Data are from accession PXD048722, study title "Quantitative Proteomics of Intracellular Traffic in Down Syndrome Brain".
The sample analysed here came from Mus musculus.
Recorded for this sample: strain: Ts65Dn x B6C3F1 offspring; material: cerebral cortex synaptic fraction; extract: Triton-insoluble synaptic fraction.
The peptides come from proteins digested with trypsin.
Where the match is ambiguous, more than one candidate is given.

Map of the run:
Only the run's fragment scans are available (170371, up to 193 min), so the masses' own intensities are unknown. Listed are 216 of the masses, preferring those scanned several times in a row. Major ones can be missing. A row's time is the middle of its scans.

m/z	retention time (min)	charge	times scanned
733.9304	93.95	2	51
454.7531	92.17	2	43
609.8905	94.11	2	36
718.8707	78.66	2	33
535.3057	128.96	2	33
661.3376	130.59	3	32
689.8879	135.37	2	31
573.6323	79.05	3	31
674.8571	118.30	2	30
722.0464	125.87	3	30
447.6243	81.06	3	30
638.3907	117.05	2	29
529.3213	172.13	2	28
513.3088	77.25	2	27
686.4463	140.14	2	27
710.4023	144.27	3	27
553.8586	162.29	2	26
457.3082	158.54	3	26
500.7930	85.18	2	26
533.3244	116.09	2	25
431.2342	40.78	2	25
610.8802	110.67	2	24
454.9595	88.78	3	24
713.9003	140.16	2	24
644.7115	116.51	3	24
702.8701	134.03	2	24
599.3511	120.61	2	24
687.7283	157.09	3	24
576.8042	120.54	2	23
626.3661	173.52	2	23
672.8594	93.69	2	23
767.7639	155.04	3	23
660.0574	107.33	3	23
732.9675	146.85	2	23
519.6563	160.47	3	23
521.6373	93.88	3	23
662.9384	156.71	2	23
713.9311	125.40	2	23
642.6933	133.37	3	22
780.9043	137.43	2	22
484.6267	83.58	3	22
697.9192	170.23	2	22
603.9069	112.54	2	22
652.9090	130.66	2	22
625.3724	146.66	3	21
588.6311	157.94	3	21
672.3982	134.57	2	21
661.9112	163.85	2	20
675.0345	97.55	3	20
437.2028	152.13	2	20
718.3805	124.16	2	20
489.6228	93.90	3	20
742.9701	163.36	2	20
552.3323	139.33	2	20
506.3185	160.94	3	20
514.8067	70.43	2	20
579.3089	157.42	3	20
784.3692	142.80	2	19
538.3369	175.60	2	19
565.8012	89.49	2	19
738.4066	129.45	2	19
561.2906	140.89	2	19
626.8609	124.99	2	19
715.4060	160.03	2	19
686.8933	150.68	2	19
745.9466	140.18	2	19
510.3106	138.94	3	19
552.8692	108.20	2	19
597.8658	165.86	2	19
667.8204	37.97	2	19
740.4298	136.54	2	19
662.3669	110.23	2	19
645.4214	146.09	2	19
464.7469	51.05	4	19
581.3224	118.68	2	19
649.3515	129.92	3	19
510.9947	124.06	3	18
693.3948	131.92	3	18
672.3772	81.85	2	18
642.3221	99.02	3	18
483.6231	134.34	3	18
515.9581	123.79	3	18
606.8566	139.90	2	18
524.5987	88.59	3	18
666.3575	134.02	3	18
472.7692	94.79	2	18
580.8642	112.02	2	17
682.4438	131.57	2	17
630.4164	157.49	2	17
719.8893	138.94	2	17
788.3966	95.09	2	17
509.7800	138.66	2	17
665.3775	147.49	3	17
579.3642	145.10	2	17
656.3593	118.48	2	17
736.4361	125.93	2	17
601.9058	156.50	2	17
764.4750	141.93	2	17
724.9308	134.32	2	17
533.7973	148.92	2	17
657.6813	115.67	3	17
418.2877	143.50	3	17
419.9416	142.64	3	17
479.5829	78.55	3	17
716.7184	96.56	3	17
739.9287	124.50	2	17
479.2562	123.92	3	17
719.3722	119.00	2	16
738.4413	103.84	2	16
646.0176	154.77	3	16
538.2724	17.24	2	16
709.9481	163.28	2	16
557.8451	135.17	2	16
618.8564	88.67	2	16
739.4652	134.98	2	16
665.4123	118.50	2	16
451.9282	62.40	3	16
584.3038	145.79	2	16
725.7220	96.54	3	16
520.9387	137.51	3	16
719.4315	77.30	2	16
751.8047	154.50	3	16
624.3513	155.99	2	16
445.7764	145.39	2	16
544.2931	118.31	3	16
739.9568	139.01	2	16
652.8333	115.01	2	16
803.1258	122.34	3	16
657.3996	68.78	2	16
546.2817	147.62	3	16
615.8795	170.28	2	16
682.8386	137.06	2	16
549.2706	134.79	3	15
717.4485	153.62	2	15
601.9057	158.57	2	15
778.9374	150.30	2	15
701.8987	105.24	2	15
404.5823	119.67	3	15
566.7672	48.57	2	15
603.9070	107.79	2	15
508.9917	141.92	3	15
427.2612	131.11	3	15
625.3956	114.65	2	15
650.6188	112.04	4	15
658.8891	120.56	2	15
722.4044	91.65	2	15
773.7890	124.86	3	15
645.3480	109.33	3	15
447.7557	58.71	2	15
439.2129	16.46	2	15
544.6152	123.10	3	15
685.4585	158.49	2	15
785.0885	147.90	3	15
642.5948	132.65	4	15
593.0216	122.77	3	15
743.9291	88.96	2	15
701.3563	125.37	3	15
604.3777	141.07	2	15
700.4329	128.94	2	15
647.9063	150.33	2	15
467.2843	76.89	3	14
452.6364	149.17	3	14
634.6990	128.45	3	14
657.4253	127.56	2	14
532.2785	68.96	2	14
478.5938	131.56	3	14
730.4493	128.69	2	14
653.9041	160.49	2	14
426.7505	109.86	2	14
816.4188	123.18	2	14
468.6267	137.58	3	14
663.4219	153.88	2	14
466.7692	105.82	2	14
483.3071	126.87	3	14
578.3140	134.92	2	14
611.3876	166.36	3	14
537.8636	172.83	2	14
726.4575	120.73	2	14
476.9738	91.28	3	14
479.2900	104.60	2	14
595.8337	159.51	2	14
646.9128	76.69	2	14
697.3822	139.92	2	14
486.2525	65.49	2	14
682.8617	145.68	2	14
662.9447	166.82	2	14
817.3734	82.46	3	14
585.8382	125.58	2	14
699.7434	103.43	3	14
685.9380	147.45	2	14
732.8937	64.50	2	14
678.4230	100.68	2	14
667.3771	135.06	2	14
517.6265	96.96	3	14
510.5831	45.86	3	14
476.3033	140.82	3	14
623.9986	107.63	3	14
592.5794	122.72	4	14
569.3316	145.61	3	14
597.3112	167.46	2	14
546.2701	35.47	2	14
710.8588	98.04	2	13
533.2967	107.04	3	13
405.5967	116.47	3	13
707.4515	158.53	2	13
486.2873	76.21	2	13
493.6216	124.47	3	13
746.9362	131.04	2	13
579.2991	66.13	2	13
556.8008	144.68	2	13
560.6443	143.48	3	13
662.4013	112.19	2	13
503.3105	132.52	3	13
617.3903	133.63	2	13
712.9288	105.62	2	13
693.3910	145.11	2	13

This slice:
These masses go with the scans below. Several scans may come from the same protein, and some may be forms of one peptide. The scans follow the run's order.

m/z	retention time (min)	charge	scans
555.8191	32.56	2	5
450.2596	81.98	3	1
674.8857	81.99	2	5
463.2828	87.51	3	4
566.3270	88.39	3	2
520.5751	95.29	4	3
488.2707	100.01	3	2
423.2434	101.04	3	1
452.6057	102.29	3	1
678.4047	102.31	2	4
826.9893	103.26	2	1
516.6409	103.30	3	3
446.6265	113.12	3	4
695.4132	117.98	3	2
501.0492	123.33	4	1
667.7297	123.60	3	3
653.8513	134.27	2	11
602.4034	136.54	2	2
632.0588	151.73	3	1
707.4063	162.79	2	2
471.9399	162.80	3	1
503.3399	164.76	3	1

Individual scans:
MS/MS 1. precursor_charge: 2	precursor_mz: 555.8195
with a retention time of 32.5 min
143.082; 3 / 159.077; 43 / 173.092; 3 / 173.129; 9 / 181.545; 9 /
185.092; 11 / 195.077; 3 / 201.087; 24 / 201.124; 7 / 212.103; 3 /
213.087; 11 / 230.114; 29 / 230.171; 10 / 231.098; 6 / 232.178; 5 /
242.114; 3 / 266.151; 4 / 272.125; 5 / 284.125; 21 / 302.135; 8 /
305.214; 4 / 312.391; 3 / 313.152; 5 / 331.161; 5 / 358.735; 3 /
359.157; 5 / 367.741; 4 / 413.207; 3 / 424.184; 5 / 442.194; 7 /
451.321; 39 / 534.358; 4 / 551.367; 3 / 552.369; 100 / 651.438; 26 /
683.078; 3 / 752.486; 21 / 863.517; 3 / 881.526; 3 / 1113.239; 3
Best candidate: SAAETVTK[TMTpro] (0.99)
Source protein: 10 kDa heat shock protein, mitochondrial (Hspe1, Q64433)
Matched peaks:
int AA	143.08
b2	159.08
int AE-28	173.09
int TV-28	173.13
int AE	201.09
int TV	201.12
b3-18	212.10
int ET-18	213.09
b3	230.11
int ET	231.10
int AAE	272.13
int AET-18	284.13
int AET	302.14
whole tag	305.21
a4	331.16
b4	359.16
y4-18(2+)	367.74
b5-18	442.19
y1	451.32
y2-18	534.36
y2	552.37
y3	651.44
y4	752.49
y5-18	863.52
y5	881.53

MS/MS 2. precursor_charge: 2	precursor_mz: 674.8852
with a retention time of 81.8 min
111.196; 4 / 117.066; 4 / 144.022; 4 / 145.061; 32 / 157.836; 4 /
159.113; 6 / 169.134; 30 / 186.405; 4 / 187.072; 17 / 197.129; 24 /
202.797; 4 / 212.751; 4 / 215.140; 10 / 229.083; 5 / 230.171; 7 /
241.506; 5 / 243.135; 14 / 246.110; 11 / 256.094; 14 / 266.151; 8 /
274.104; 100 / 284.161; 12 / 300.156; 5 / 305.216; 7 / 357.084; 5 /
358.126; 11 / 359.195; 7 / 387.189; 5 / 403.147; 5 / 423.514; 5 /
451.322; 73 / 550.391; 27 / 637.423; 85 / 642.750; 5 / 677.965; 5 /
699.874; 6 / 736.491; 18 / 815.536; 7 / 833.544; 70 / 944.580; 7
Best candidate: SGEIEPVSVK[TMTpro] (0.99)
Source protein: 10 kDa heat shock protein, mitochondrial (Hspe1, Q64433)
Matched peaks:
a2	117.07
b2	145.06
int PV-28	169.13
int GE	187.07
int PV	197.13
int EI-28	215.14
int EI	243.14
a3	246.11
b3-18	256.09
int PVS-18	266.15
b3	274.10
int PVS	284.16
int GEI	300.16
whole tag	305.22
a4	359.20
b4	387.19
y1	451.32
y2	550.39
y3	637.42
y4	736.49
y5-18	815.54
y5	833.54
y6-18	944.58

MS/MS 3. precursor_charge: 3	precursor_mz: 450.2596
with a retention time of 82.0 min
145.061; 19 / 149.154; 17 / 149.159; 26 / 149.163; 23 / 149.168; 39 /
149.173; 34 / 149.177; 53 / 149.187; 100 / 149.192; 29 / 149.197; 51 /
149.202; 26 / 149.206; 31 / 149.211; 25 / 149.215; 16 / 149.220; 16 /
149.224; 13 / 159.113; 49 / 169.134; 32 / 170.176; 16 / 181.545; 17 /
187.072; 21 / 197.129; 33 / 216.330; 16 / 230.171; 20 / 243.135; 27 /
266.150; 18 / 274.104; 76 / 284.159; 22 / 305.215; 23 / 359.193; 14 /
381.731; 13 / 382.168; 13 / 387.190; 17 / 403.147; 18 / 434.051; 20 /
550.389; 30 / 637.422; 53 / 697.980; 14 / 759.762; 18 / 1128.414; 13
Same neutral mass as scan 2, at another charge and at about the same time. The peaks in common include scan 2's b2, b3, b4, y2 and y3.
Best candidate: SGEIEPVSVK[TMTpro] (0.99)
Source protein: 10 kDa heat shock protein, mitochondrial (Hspe1, Q64433)
Matched peaks:
b2	145.06
b3	274.10
whole tag	305.22
a4	359.19
b4	387.19
y2	550.39
y3	637.42

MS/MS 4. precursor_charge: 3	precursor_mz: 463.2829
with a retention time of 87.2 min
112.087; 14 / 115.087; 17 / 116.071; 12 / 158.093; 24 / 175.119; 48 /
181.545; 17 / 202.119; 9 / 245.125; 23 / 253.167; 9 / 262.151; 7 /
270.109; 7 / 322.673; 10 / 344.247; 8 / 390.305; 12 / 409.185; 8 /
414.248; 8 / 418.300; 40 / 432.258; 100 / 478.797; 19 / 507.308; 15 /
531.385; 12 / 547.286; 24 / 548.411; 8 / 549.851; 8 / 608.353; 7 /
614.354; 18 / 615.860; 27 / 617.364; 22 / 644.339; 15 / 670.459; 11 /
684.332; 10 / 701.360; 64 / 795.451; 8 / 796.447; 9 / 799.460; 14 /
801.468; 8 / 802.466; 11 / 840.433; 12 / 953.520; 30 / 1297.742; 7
Best candidate: [TMTpro]-ILRGPDGLSR (0.99)
Source protein: CUGBP Elav-like family member 2 (Celf2, Q9Z0H4) (or a close relative)
Matched peaks:
immonium R-17	112.09
y1-17	158.09
y1	175.12
y2-17	245.13
y2	262.15
int GPD	270.11
y6(2+)	322.67
b3(2+)	344.25
a1	390.31
y4-18	414.25
b1	418.30
y4	432.26
b6(2+)	478.80
b7(2+)	507.31
b2	531.39
y5	547.29
y6	644.34
b3-17	670.46
y7-17	684.33
y7	701.36
y8-17	840.43
y9-17	953.52

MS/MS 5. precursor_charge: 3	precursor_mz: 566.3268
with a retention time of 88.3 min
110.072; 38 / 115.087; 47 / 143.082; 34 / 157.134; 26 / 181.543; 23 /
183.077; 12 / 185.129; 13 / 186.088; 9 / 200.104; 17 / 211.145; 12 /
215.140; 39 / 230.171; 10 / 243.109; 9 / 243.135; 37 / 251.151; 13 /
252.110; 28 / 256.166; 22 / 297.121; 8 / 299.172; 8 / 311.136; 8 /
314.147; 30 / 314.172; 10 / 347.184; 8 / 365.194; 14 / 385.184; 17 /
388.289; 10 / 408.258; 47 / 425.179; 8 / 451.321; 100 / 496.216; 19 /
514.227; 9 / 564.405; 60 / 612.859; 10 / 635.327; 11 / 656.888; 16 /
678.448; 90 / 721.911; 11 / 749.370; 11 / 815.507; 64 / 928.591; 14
Best candidate: AALEAQNALHNIK[TMTpro] (0.99)
Source protein: CUGBP Elav-like family member 2 (Celf2, Q9Z0H4)
Matched peaks:
immonium H	110.07
a2	115.09
b2	143.08
int AL-28	157.13
int AL	185.13
int NA	186.09
int AQ	200.10
int LE-28	215.14
int QN	243.11
int LE	243.14
int LH	251.15
int HN	252.11
b3	256.17
int NAL	299.17
int AQN	314.15
int ALE	314.17
int LHN	365.19
int AQNA	385.18
y4(2+)	408.26
y1	451.32
y2	564.41
y8-17(2+)	612.86
y9(2+)	656.89
y3	678.45
y4	815.51
y5	928.59

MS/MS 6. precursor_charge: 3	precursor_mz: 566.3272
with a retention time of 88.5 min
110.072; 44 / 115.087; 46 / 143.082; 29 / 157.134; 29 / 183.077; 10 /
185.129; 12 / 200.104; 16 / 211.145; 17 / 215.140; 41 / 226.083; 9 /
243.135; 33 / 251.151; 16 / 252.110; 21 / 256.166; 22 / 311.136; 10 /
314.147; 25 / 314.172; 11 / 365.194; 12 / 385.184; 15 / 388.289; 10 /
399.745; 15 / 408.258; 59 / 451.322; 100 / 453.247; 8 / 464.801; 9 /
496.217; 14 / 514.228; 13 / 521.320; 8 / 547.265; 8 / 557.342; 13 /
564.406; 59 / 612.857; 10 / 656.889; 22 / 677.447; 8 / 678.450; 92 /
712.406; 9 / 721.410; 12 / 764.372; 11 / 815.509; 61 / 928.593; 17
Same precursor as scan 5 and at about the same time. The peaks in common include that scan's b3, y1, y2, y3, y4, y4(2+), y5 and y9(2+).
Best candidate: AALEAQNALHNIK[TMTpro] (0.99)
Source protein: CUGBP Elav-like family member 2 (Celf2, Q9Z0H4)
Matched peaks:
immonium H	110.07
a2	115.09
b2	143.08
int AL-28	157.13
int AL	185.13
int AQ	200.10
int LE-28	215.14
int LE	243.14
int LH	251.15
int HN	252.11
b3	256.17
int AQN	314.15
int ALE	314.17
int LHN	365.19
int AQNA	385.18
y4-17(2+)	399.75
y4(2+)	408.26
y1	451.32
y5(2+)	464.80
y7(2+)	557.34
y2	564.41
y8-17(2+)	612.86
y9(2+)	656.89
y3	678.45
y10-18(2+)	712.41
y10(2+)	721.41
y4	815.51
y5	928.59

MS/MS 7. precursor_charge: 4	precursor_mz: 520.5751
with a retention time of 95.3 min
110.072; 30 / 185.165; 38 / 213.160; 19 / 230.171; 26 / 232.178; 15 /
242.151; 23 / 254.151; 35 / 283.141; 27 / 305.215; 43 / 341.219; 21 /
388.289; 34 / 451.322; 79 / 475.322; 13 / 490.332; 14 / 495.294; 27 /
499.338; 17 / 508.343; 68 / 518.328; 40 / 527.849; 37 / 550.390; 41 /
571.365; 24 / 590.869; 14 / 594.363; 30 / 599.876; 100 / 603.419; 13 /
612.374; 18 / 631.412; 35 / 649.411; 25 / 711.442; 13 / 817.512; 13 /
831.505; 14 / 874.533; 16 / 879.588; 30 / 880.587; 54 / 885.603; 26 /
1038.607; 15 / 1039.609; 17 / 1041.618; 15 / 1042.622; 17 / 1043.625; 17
Best candidate: VLQATVVAVGSGGK[TMTpro]GK[TMTpro] (0.99)
Source protein: 10 kDa heat shock protein, mitochondrial (Hspe1, Q64433)
Matched peaks:
a2	185.17
b2	213.16
int LQ	242.15
whole tag	305.22
b3	341.22
y1	451.32
y2-18	490.33
b5-18	495.29
y4(2+)	499.34
y2	508.34
y5(2+)	527.85
y6(2+)	571.37
y7-18(2+)	590.87
b6-18	594.36
y7(2+)	599.88
b6	612.37
y8(2+)	649.41
b7	711.44

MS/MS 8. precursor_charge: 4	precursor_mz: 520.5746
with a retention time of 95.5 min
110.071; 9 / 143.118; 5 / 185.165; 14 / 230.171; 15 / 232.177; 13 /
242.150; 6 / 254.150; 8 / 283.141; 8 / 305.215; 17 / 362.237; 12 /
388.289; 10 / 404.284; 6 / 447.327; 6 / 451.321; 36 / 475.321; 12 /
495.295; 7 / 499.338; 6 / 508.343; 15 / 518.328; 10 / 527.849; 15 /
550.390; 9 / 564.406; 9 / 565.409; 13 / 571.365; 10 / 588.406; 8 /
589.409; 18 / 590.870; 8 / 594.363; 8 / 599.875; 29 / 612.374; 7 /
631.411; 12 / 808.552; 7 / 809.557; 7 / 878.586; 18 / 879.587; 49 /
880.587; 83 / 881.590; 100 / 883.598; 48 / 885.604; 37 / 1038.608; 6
Same precursor as scan 7 and at about the same time. The peaks in common include scan 7's b6, y1, y2, y4(2+), y5(2+), y6(2+) and y7(2+).
Best candidate: VLQATVVAVGSGGK[TMTpro]GK[TMTpro] (0.90)
Source protein: 10 kDa heat shock protein, mitochondrial (Hspe1, Q64433)
Matched peaks:
a2	185.17
whole tag	305.22
y1	451.32
b5-18	495.30
y4(2+)	499.34
y2	508.34
y5(2+)	527.85
y6(2+)	571.37
y7-18(2+)	590.87
b6-18	594.36
y7(2+)	599.88
b6	612.37

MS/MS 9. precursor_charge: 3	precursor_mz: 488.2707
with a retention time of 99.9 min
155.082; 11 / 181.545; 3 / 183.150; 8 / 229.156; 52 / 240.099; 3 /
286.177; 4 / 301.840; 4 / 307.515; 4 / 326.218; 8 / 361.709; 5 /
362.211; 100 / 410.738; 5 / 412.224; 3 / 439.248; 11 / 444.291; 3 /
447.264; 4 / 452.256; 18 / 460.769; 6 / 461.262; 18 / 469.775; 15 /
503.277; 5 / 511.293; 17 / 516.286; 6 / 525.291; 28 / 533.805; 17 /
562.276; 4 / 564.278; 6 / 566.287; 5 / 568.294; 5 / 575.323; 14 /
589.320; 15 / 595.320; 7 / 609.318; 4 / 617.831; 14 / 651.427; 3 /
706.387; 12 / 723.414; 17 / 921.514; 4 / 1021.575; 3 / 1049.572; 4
Best candidate: [TMTpro]-RFDPTQQGPI (0.99)
Source protein: Disintegrin and metalloproteinase domain-containing protein 23 (Adam23, Q9R1V7)
Matched peaks:
int GP	155.08
y2	229.16
y3	286.18
b3(2+)	362.21
b4(2+)	410.74
b5-18(2+)	452.26
b5(2+)	461.26
b6-18(2+)	516.29
b6(2+)	525.29
b7(2+)	589.32
b8-17(2+)	609.32
b8(2+)	617.83
b3-17	706.39
b3	723.41
b5	921.51
a6	1021.58
b6	1049.57

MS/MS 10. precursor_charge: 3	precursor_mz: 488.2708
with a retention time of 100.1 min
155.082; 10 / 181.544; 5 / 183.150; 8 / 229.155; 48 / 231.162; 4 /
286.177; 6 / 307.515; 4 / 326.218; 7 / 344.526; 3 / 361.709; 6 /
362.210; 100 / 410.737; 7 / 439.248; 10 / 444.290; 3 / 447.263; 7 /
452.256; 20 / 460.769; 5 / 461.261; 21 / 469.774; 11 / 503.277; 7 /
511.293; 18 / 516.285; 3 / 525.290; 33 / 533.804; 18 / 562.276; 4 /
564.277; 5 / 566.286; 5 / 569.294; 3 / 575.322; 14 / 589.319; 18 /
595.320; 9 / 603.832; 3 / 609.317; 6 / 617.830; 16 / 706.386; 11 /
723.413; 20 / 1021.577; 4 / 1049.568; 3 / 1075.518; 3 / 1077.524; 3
The same precursor as scan 9 and at about the same time. Shared peaks include scan 9's b4(2+), b5(2+), b6, b6(2+), b7(2+), b8(2+), y2 and y3.
Best candidate: [TMTpro]-RFDPTQQGPI (0.99)
Source protein: Disintegrin and metalloproteinase domain-containing protein 23 (Adam23, Q9R1V7)
Matched peaks:
int GP	155.08
y2	229.16
b1(2+)	231.16
y3	286.18
b3(2+)	362.21
b4(2+)	410.74
b5-18(2+)	452.26
b5(2+)	461.26
b6-18(2+)	516.29
b6(2+)	525.29
b7(2+)	589.32
b8-17(2+)	609.32
b8(2+)	617.83
b3-17	706.39
b3	723.41
a6	1021.58
b6	1049.57

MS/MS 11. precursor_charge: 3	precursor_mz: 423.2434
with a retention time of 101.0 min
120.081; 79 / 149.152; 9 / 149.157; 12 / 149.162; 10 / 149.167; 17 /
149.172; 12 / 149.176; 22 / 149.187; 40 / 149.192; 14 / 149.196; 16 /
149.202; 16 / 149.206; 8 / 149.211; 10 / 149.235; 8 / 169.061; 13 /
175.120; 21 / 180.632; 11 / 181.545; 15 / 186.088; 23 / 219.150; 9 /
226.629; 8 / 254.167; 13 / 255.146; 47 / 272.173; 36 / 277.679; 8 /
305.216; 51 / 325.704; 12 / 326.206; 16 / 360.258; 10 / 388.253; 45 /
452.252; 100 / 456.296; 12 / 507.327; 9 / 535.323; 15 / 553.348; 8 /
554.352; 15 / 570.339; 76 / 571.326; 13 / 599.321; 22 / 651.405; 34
Best candidate: [TMTpro]-M[Oxidation]FVGQIPR (0.99)
Source protein: CUGBP Elav-like family member 2 (Celf2, Q9Z0H4)
Matched peaks:
immonium F	120.08
y1	175.12
int GQ	186.09
y2-17	255.15
y2	272.17
whole tag	305.22
b1	452.25
b2-64	535.32
y5	570.34
a2	571.33
b2	599.32

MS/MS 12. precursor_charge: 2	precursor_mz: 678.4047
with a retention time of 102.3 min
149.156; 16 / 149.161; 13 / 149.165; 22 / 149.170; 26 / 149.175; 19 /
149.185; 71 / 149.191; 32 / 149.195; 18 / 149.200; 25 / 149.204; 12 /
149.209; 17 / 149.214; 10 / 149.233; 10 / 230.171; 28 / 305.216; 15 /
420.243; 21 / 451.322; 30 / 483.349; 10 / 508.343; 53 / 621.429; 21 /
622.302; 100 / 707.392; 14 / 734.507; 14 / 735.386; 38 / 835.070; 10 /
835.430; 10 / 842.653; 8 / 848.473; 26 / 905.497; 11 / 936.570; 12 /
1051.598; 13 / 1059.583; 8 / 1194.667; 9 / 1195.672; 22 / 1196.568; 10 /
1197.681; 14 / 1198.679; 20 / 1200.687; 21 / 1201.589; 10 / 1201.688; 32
Best candidate: [TMTpro]-DSDILGK[TMTpro] (0.99)
Source protein: 10 kDa heat shock protein, mitochondrial (Hspe1, Q64433)
Matched peaks:
whole tag	305.22
b1	420.24
y1	451.32
y2	508.34
y3	621.43
b3	622.30
a4	707.39
y4	734.51
b4	735.39
b5	848.47
b6	905.50
y6	936.57

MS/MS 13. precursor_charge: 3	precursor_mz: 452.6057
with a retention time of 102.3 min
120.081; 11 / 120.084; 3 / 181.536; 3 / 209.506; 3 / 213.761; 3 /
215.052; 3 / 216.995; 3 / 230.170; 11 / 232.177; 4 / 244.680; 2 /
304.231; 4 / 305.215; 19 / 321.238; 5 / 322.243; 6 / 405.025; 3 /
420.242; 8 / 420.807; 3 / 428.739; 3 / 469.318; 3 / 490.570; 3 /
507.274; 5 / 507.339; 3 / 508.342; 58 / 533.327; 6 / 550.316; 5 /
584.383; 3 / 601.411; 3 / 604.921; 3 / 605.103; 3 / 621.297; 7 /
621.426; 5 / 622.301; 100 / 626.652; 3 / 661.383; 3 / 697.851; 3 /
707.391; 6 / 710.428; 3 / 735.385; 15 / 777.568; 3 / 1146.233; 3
Same neutral mass as scan 12, at another charge and at about the same time. Recurring here: scan 12's b1, b3, b4, y2 and y3.
Best candidate: [TMTpro]-DSDILGK[TMTpro] (0.95)
Source protein: 10 kDa heat shock protein, mitochondrial (Hspe1, Q64433)
Matched peaks:
whole tag	305.22
b1	420.24
b2	507.27
y2	508.34
y3	621.43
b3	622.30
a4	707.39
b4	735.39

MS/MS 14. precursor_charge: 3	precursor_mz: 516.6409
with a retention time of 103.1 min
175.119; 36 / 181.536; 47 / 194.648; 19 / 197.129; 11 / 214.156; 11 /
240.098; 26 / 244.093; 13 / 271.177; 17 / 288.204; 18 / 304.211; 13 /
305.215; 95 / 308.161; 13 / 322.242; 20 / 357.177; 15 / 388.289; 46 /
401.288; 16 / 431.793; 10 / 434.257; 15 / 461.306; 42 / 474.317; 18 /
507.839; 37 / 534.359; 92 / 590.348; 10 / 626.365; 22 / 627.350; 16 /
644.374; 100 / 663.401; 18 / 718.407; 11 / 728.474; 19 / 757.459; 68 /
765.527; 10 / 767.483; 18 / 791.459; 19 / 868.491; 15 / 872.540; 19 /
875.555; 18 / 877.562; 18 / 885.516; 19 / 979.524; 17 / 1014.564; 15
Best candidate: TK[TMTpro]EQIENLLR (0.99)
Source protein: Glucose 1,6-bisphosphate synthase (Pgm2l1, Q8CAA7)
Matched peaks:
y1	175.12
int EN	244.09
y2-17	271.18
y2	288.20
whole tag	305.22
int IEN	357.18
y3	401.29
y7-18(2+)	434.26
b2	534.36
y5-18	626.37
y5-17	627.35
y5	644.37
b3	663.40
y6	757.46
b4	791.46
y7-17	868.49
y7	885.52
y8	1014.56

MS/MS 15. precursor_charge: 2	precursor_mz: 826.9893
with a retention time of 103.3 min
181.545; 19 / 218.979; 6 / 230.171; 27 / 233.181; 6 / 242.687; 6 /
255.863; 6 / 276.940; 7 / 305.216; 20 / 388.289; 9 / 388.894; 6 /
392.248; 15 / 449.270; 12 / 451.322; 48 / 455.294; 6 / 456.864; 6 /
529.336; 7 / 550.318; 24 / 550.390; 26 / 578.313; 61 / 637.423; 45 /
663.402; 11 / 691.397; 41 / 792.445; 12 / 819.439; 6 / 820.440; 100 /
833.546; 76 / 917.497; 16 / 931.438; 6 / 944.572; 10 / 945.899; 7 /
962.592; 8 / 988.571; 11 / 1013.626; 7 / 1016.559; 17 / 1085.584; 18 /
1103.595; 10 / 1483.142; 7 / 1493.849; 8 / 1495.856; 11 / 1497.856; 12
Relative to scan 3, the neutral mass is about 304.21 Da heavier. Recurring here: that scan's y2 and y3. Moved by the same mass: scan 3's b2 to 449.27, b3 to 578.31, b4 to 691.40.
Best candidate: [TMTpro]-SGEIEPVSVK[TMTpro] (0.99)
Source protein: 10 kDa heat shock protein, mitochondrial (Hspe1, Q64433)
Matched peaks:
whole tag	305.22
b1	392.25
b2	449.27
y1	451.32
y7-18(2+)	529.34
a3	550.32
y2	550.39
b3	578.31
y3	637.42
a4	663.40
b4	691.40
a5	792.45
b5	820.44
y5	833.55
b6	917.50
y6-18	944.57
y6	962.59
a7	988.57
b7	1016.56
b8-18	1085.58
b8	1103.60

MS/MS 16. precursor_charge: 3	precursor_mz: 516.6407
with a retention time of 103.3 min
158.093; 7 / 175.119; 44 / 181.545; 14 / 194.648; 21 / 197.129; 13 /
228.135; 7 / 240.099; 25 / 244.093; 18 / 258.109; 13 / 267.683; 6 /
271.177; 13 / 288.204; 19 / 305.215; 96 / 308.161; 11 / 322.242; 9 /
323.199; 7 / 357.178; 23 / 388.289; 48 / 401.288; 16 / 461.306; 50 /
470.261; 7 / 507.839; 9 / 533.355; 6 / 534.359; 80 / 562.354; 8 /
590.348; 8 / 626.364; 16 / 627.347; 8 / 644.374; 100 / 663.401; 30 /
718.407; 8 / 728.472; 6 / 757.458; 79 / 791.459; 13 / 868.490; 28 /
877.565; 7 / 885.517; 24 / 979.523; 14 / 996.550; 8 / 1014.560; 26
Same precursor as scan 14 and at about the same time. Recurring here: scan 14's b4, y1, y2, y3, y5, y6, y7 and y8.
Best candidate: TK[TMTpro]EQIENLLR (0.99)
Source protein: Glucose 1,6-bisphosphate synthase (Pgm2l1, Q8CAA7)
Matched peaks:
y1-17	158.09
y1	175.12
int NL	228.14
int EQ-18	240.10
int EN	244.09
int EQ	258.11
b2(2+)	267.68
y2-17	271.18
y2	288.20
whole tag	305.22
b3-18(2+)	323.20
int IEN	357.18
y3	401.29
int IENL	470.26
b2	534.36
int K[TMTpro]E	562.35
y5-18	626.36
y5-17	627.35
y5	644.37
b3	663.40
y6	757.46
b4	791.46
y7-17	868.49
y7	885.52
y8-18	996.55
y8	1014.56

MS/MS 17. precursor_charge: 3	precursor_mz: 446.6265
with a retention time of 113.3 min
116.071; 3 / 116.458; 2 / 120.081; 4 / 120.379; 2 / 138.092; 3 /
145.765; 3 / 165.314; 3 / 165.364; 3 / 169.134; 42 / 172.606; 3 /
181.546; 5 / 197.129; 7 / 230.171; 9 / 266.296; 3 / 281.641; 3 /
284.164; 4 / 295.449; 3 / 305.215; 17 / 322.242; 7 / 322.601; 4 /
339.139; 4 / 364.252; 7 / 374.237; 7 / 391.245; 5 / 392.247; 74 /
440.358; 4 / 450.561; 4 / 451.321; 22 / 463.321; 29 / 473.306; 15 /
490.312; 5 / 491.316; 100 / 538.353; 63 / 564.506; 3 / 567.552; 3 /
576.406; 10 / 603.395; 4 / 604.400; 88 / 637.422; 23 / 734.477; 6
Best candidate: [TMTpro]-SVLPVSK[TMTpro] (0.98)
Source protein: Glucose 1,6-bisphosphate synthase (Pgm2l1, Q8CAA7)
Matched peaks:
int PV-28	169.13
int PV	197.13
int PVS	284.16
whole tag	305.22
a1	364.25
b1	392.25
y1	451.32
a2	463.32
b2-18	473.31
b2	491.32
y2	538.35
a3	576.41
b3	604.40
y3	637.42
y4	734.48

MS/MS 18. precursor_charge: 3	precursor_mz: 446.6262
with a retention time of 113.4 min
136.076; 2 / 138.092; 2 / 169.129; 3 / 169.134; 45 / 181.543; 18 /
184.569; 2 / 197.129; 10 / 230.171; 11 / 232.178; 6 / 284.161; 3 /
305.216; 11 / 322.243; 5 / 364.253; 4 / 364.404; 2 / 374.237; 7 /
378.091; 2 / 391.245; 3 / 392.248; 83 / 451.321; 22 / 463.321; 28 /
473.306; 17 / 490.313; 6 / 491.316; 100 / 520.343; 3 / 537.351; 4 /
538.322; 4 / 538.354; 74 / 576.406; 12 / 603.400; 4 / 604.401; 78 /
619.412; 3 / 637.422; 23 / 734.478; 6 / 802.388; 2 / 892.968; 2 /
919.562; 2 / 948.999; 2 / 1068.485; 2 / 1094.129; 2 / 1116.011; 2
Same precursor as scan 17 and at about the same time. The peaks in common include that scan's b1, b2, b3, y1, y2, y3 and y4.
Best candidate: [TMTpro]-SVLPVSK[TMTpro] (0.99)
Source protein: Glucose 1,6-bisphosphate synthase (Pgm2l1, Q8CAA7)
Matched peaks:
int PV-28	169.13
int PV	197.13
int PVS	284.16
whole tag	305.22
a1	364.25
b1	392.25
y1	451.32
a2	463.32
b2-18	473.31
b2	491.32
y2-18	520.34
y2	538.35
a3	576.41
b3	604.40
y3-18	619.41
y3	637.42
y4	734.48

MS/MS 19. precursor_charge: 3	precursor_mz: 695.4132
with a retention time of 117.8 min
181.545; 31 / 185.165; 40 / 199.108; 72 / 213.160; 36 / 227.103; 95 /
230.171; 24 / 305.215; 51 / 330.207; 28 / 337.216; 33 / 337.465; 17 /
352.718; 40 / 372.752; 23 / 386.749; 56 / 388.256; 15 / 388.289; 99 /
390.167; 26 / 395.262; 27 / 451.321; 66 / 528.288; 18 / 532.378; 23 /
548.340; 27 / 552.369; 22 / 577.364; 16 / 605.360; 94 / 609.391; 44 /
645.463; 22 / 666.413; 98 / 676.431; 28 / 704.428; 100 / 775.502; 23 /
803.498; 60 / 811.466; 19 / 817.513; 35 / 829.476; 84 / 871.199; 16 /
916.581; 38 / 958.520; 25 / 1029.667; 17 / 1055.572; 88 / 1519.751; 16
Best candidate: VGDK[TMTpro]VLLPEYGGTK[TMTpro] (0.99)
Source protein: 10 kDa heat shock protein, mitochondrial (Hspe1, Q64433)
Matched peaks:
int VL-28	185.17
int PE-28	199.11
int VL	213.16
int PE	227.10
whole tag	305.22
b4(2+)	352.72
int PEY	390.17
y1	451.32
y7(2+)	528.29
int K[TMTpro]V	532.38
int DK[TMTpro]	548.34
y2	552.37
int GDK[TMTpro]	605.36
y3	609.39
int K[TMTpro]VL	645.46
y4	666.41
a4	676.43
b4	704.43
a5	775.50
b5	803.50
y5-18	811.47
y5	829.48
b6	916.58
y6	958.52
b7	1029.67
y7	1055.57

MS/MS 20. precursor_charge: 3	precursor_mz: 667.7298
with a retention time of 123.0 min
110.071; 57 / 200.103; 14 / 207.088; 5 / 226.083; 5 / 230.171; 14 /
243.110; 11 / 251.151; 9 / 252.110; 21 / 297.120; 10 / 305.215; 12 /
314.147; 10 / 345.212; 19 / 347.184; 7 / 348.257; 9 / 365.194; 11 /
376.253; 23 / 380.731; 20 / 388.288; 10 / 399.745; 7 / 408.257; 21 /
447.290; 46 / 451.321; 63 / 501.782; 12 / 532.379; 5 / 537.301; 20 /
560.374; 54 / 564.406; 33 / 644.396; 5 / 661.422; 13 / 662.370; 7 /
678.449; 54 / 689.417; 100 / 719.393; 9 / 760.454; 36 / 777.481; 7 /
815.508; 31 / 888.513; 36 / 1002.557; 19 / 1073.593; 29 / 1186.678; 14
Relative to scan 6, the neutral mass is about 304.21 Da heavier. Shared peaks include that scan's y1, y2, y3, y4 and y4(2+). Moved by the same mass: scan 6's b2 to 447.29, b3 to 560.37.
Best candidate: [TMTpro]-AALEAQNALHNIK[TMTpro] (0.99)
Source protein: CUGBP Elav-like family member 2 (Celf2, Q9Z0H4)
Matched peaks:
immonium H	110.07
int AQ	200.10
int QN	243.11
int LH	251.15
int HN	252.11
whole tag	305.22
int AQN	314.15
a1	348.26
int LHN	365.19
b1	376.25
y4-17(2+)	399.75
y4(2+)	408.26
b2	447.29
y1	451.32
a3	532.38
b3	560.37
y2	564.41
y3-17	661.42
b10(2+)	662.37
y3	678.45
b4	689.42
b11(2+)	719.39
b5	760.45
y4	815.51
b6	888.51
b7	1002.56
b8	1073.59
b9	1186.68

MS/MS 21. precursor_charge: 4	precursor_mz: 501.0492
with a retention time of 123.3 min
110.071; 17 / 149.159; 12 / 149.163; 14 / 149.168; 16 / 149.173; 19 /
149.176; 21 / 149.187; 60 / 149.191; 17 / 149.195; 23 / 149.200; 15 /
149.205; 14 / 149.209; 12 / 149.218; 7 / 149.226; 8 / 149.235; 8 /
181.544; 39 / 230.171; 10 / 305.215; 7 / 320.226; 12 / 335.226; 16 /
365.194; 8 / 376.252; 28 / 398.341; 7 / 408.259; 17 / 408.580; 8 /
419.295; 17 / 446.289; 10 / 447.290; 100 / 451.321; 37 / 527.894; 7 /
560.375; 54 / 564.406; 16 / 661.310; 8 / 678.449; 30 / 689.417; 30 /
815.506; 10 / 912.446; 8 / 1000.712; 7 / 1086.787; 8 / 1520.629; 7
Same neutral mass as scan 20, in a different charge state and at about the same time. Recurring here: scan 20's b2, b3, b4, y1, y2, y3, y4 and y4(2+).
Best candidate: [TMTpro]-AALEAQNALHNIK[TMTpro] (0.99)
Source protein: CUGBP Elav-like family member 2 (Celf2, Q9Z0H4)
Matched peaks:
immonium H	110.07
whole tag	305.22
int LHN	365.19
b1	376.25
y4(2+)	408.26
a2	419.30
b2	447.29
y1	451.32
b3	560.38
y2	564.41
y3	678.45
b4	689.42
y4	815.51

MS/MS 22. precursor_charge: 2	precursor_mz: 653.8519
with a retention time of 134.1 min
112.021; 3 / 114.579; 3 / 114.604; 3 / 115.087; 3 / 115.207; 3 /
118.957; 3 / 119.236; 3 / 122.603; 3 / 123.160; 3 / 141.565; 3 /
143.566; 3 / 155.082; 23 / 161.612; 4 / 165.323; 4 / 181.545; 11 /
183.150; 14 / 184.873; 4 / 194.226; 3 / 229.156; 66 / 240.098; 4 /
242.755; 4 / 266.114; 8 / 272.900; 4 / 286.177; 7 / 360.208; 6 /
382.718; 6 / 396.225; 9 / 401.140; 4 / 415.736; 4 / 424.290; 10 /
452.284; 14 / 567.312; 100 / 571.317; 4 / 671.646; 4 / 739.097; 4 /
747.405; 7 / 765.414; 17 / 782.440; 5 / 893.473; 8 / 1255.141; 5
Relative to scan 9, this peptide measures about 156.10 Da lighter. Recurring here: that scan's y2 and y3. Moved by the same mass: that scan's b3 to 567.31 (b2 here), b5 to 765.41 (b4 here), b6 to 893.47 (b5 here).
Best candidate: [TMTpro]-FDPTQQGPI (0.99)
Source protein: Disintegrin and metalloproteinase domain-containing protein 23 (Adam23, Q9R1V7)
Matched peaks:
int GP	155.08
y2	229.16
y3	286.18
y4-18	396.23
a1	424.29
b1	452.28
b2	567.31
b4-18	747.41
b4	765.41
b5	893.47

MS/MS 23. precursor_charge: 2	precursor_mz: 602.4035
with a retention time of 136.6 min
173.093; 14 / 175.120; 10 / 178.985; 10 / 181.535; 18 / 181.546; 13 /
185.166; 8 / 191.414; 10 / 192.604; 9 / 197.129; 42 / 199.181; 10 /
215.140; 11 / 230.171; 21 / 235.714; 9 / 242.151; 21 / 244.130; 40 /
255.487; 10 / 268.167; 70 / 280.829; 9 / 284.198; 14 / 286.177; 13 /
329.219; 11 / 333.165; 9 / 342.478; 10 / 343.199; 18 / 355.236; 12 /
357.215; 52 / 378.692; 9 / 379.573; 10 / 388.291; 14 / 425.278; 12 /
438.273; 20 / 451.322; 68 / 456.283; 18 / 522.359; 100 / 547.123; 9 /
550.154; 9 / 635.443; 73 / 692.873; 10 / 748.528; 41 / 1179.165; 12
Best candidate: LTAAVLLAK[TMTpro] (0.99)
Source protein: Glucose 1,6-bisphosphate synthase (Pgm2l1, Q8CAA7)
Matched peaks:
int TA	173.09
b2-18	197.13
b2	215.14
int AAV	242.15
int TAA	244.13
b3-18	268.17
int AVL	284.20
b3	286.18
a4	329.22
int TAAV	343.20
int AAVL	355.24
b4	357.22
b5-18	438.27
y1	451.32
b5	456.28
y2	522.36
y3	635.44
y4	748.53

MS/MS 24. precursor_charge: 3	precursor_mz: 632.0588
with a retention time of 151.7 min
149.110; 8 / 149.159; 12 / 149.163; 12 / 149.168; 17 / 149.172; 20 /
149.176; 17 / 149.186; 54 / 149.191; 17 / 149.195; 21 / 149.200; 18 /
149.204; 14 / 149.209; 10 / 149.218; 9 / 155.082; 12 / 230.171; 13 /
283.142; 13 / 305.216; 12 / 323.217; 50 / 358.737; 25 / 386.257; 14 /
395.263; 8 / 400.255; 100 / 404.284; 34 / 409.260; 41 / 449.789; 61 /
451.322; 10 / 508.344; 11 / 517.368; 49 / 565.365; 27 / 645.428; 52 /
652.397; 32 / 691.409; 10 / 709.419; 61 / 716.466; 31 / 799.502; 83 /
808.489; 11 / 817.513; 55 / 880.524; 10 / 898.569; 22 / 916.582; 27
Best candidate: [TMTpro]-VLQATVVAVGSGGK[TMTpro] (0.99)
Source protein: 10 kDa heat shock protein, mitochondrial (Hspe1, Q64433)
Matched peaks:
whole tag	305.22
b1	404.28
y1	451.32
y2	508.34
b2	517.37
y3	565.37
b3	645.43
y4	652.40
y5-18	691.41
y5	709.42
b4	716.47
b5-18	799.50
y6	808.49
b5	817.51
b6-18	898.57
b6	916.58

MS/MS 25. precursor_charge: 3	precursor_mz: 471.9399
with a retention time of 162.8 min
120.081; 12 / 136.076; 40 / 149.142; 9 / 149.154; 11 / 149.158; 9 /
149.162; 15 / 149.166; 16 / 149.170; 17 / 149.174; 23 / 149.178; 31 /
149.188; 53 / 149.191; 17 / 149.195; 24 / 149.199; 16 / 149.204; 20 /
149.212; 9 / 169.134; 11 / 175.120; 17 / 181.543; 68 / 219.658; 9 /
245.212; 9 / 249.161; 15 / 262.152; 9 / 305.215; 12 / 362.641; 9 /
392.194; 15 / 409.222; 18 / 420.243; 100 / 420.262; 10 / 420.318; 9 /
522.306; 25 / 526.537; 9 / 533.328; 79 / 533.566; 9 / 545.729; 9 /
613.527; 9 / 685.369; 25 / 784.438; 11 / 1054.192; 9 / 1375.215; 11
Best candidate: [TMTpro]-DIPVYLFSR (0.99)
Source protein: Glucose 1,6-bisphosphate synthase (Pgm2l1, Q8CAA7)
Matched peaks:
immonium F	120.08
immonium Y	136.08
y1	175.12
y2	262.15
whole tag	305.22
y3-17	392.19
y3	409.22
b1	420.24
y4	522.31
b2	533.33
y5	685.37
y6	784.44

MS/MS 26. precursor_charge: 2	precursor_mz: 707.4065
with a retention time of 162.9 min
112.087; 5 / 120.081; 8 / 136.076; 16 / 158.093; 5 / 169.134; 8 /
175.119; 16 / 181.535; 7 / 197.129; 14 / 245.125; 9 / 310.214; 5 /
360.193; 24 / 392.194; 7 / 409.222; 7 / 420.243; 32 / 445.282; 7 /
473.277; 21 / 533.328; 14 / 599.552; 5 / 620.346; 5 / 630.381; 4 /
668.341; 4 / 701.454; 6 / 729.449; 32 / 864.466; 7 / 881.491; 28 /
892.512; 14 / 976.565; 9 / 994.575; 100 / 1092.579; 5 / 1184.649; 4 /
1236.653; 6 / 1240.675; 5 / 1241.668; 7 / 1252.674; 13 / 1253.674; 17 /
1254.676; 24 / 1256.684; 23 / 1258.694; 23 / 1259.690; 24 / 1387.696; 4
The same neutral mass as scan 25, in a different charge state and at about the same time. Shared peaks include scan 25's b1, b2, y1 and y3.
Best candidate: [TMTpro]-DIPVYLFSR (0.99)
Source protein: Glucose 1,6-bisphosphate synthase (Pgm2l1, Q8CAA7)
Matched peaks:
immonium R-17	112.09
immonium F	120.08
immonium Y	136.08
y1-17	158.09
int PV-28	169.13
y1	175.12
int PV	197.13
y2-17	245.13
int IPV	310.21
int PVY	360.19
y3-17	392.19
y3	409.22
b1	420.24
int IPVY	473.28
b2	533.33
int PVYLF	620.35
b3	630.38
y5-17	668.34
a4	701.45
b4	729.45
y7-17	864.47
y7	881.49
b5	892.51
y8-18	976.57
y8	994.58

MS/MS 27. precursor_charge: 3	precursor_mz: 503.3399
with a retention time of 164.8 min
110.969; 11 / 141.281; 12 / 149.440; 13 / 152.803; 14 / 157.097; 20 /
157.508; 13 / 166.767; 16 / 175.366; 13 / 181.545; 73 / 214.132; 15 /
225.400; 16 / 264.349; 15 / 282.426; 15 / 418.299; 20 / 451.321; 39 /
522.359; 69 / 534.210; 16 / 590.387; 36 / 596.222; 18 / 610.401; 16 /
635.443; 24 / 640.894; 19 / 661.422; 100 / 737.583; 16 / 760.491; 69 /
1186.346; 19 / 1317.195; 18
Against scan 23, the neutral mass is about 304.21 Da heavier. The peaks in common include that scan's y1, y2 and y3. Shifted by that mass: scan 23's b3 to 590.39, b4 to 661.42, b5 to 760.49.
Best candidate: [TMTpro]-LTAAVLLAK[TMTpro] (0.99)
Source protein: Glucose 1,6-bisphosphate synthase (Pgm2l1, Q8CAA7)
Matched peaks:
b1	418.30
y1	451.32
y2	522.36
b3	590.39
y3	635.44
b4	661.42
b5	760.49

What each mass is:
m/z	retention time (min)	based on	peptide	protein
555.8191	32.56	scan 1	SAAETVTK[TMTpro]	Hspe1
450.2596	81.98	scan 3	SGEIEPVSVK[TMTpro]	Hspe1
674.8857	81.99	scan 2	SGEIEPVSVK[TMTpro]	Hspe1
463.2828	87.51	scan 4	[TMTpro]-ILRGPDGLSR	Celf2 (or a close relative)
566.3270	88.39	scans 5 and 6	AALEAQNALHNIK[TMTpro]	Celf2
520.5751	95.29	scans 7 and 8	VLQATVVAVGSGGK[TMTpro]GK[TMTpro]	Hspe1
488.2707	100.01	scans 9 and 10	[TMTpro]-RFDPTQQGPI	Adam23
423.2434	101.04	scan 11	[TMTpro]-M[Oxidation]FVGQIPR	Celf2
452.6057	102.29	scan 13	[TMTpro]-DSDILGK[TMTpro]	Hspe1
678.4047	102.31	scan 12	[TMTpro]-DSDILGK[TMTpro]	Hspe1
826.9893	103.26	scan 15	[TMTpro]-SGEIEPVSVK[TMTpro]	Hspe1
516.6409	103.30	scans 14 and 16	TK[TMTpro]EQIENLLR	Pgm2l1
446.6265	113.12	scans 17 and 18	[TMTpro]-SVLPVSK[TMTpro]	Pgm2l1
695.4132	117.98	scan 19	VGDK[TMTpro]VLLPEYGGTK[TMTpro]	Hspe1
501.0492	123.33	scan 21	[TMTpro]-AALEAQNALHNIK[TMTpro]	Celf2
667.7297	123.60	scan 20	[TMTpro]-AALEAQNALHNIK[TMTpro]	Celf2
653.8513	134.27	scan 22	[TMTpro]-FDPTQQGPI	Adam23
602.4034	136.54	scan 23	LTAAVLLAK[TMTpro]	Pgm2l1
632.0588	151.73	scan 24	[TMTpro]-VLQATVVAVGSGGK[TMTpro]	Hspe1
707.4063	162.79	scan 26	[TMTpro]-DIPVYLFSR	Pgm2l1
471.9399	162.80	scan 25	[TMTpro]-DIPVYLFSR	Pgm2l1
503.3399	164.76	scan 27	[TMTpro]-LTAAVLLAK[TMTpro]	Pgm2l1

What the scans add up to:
- Scans 1, 2, 3, 7, 8, 12, 13, 15, 19 and 24: 6 peptides of 10 kDa heat shock protein, mitochondrial (Hspe1, Q64433). These scans cover residues 21-28, 41-80 and 93-99 of its 102 residues.
- Scans 4, 5, 6, 11, 20 and 21: 3 peptides of CUGBP Elav-like family member 2 (Celf2, Q9Z0H4). These scans cover residues 42-49, 95-107 and 163-172 of its 508 residues. 1 of the peptides could also come from a close relative.
- Scans 9, 10 and 22: 2 peptides of Disintegrin and metalloproteinase domain-containing protein 23 (Adam23, Q9R1V7). These scans cover residues 820-829 of its 829 residues.
- Scans 14, 16, 17, 18, 23, 25, 26 and 27: 4 peptides of Glucose 1,6-bisphosphate synthase (Pgm2l1, Q8CAA7). These scans cover residues 41-50, 133-150 and 543-549 of its 621 residues.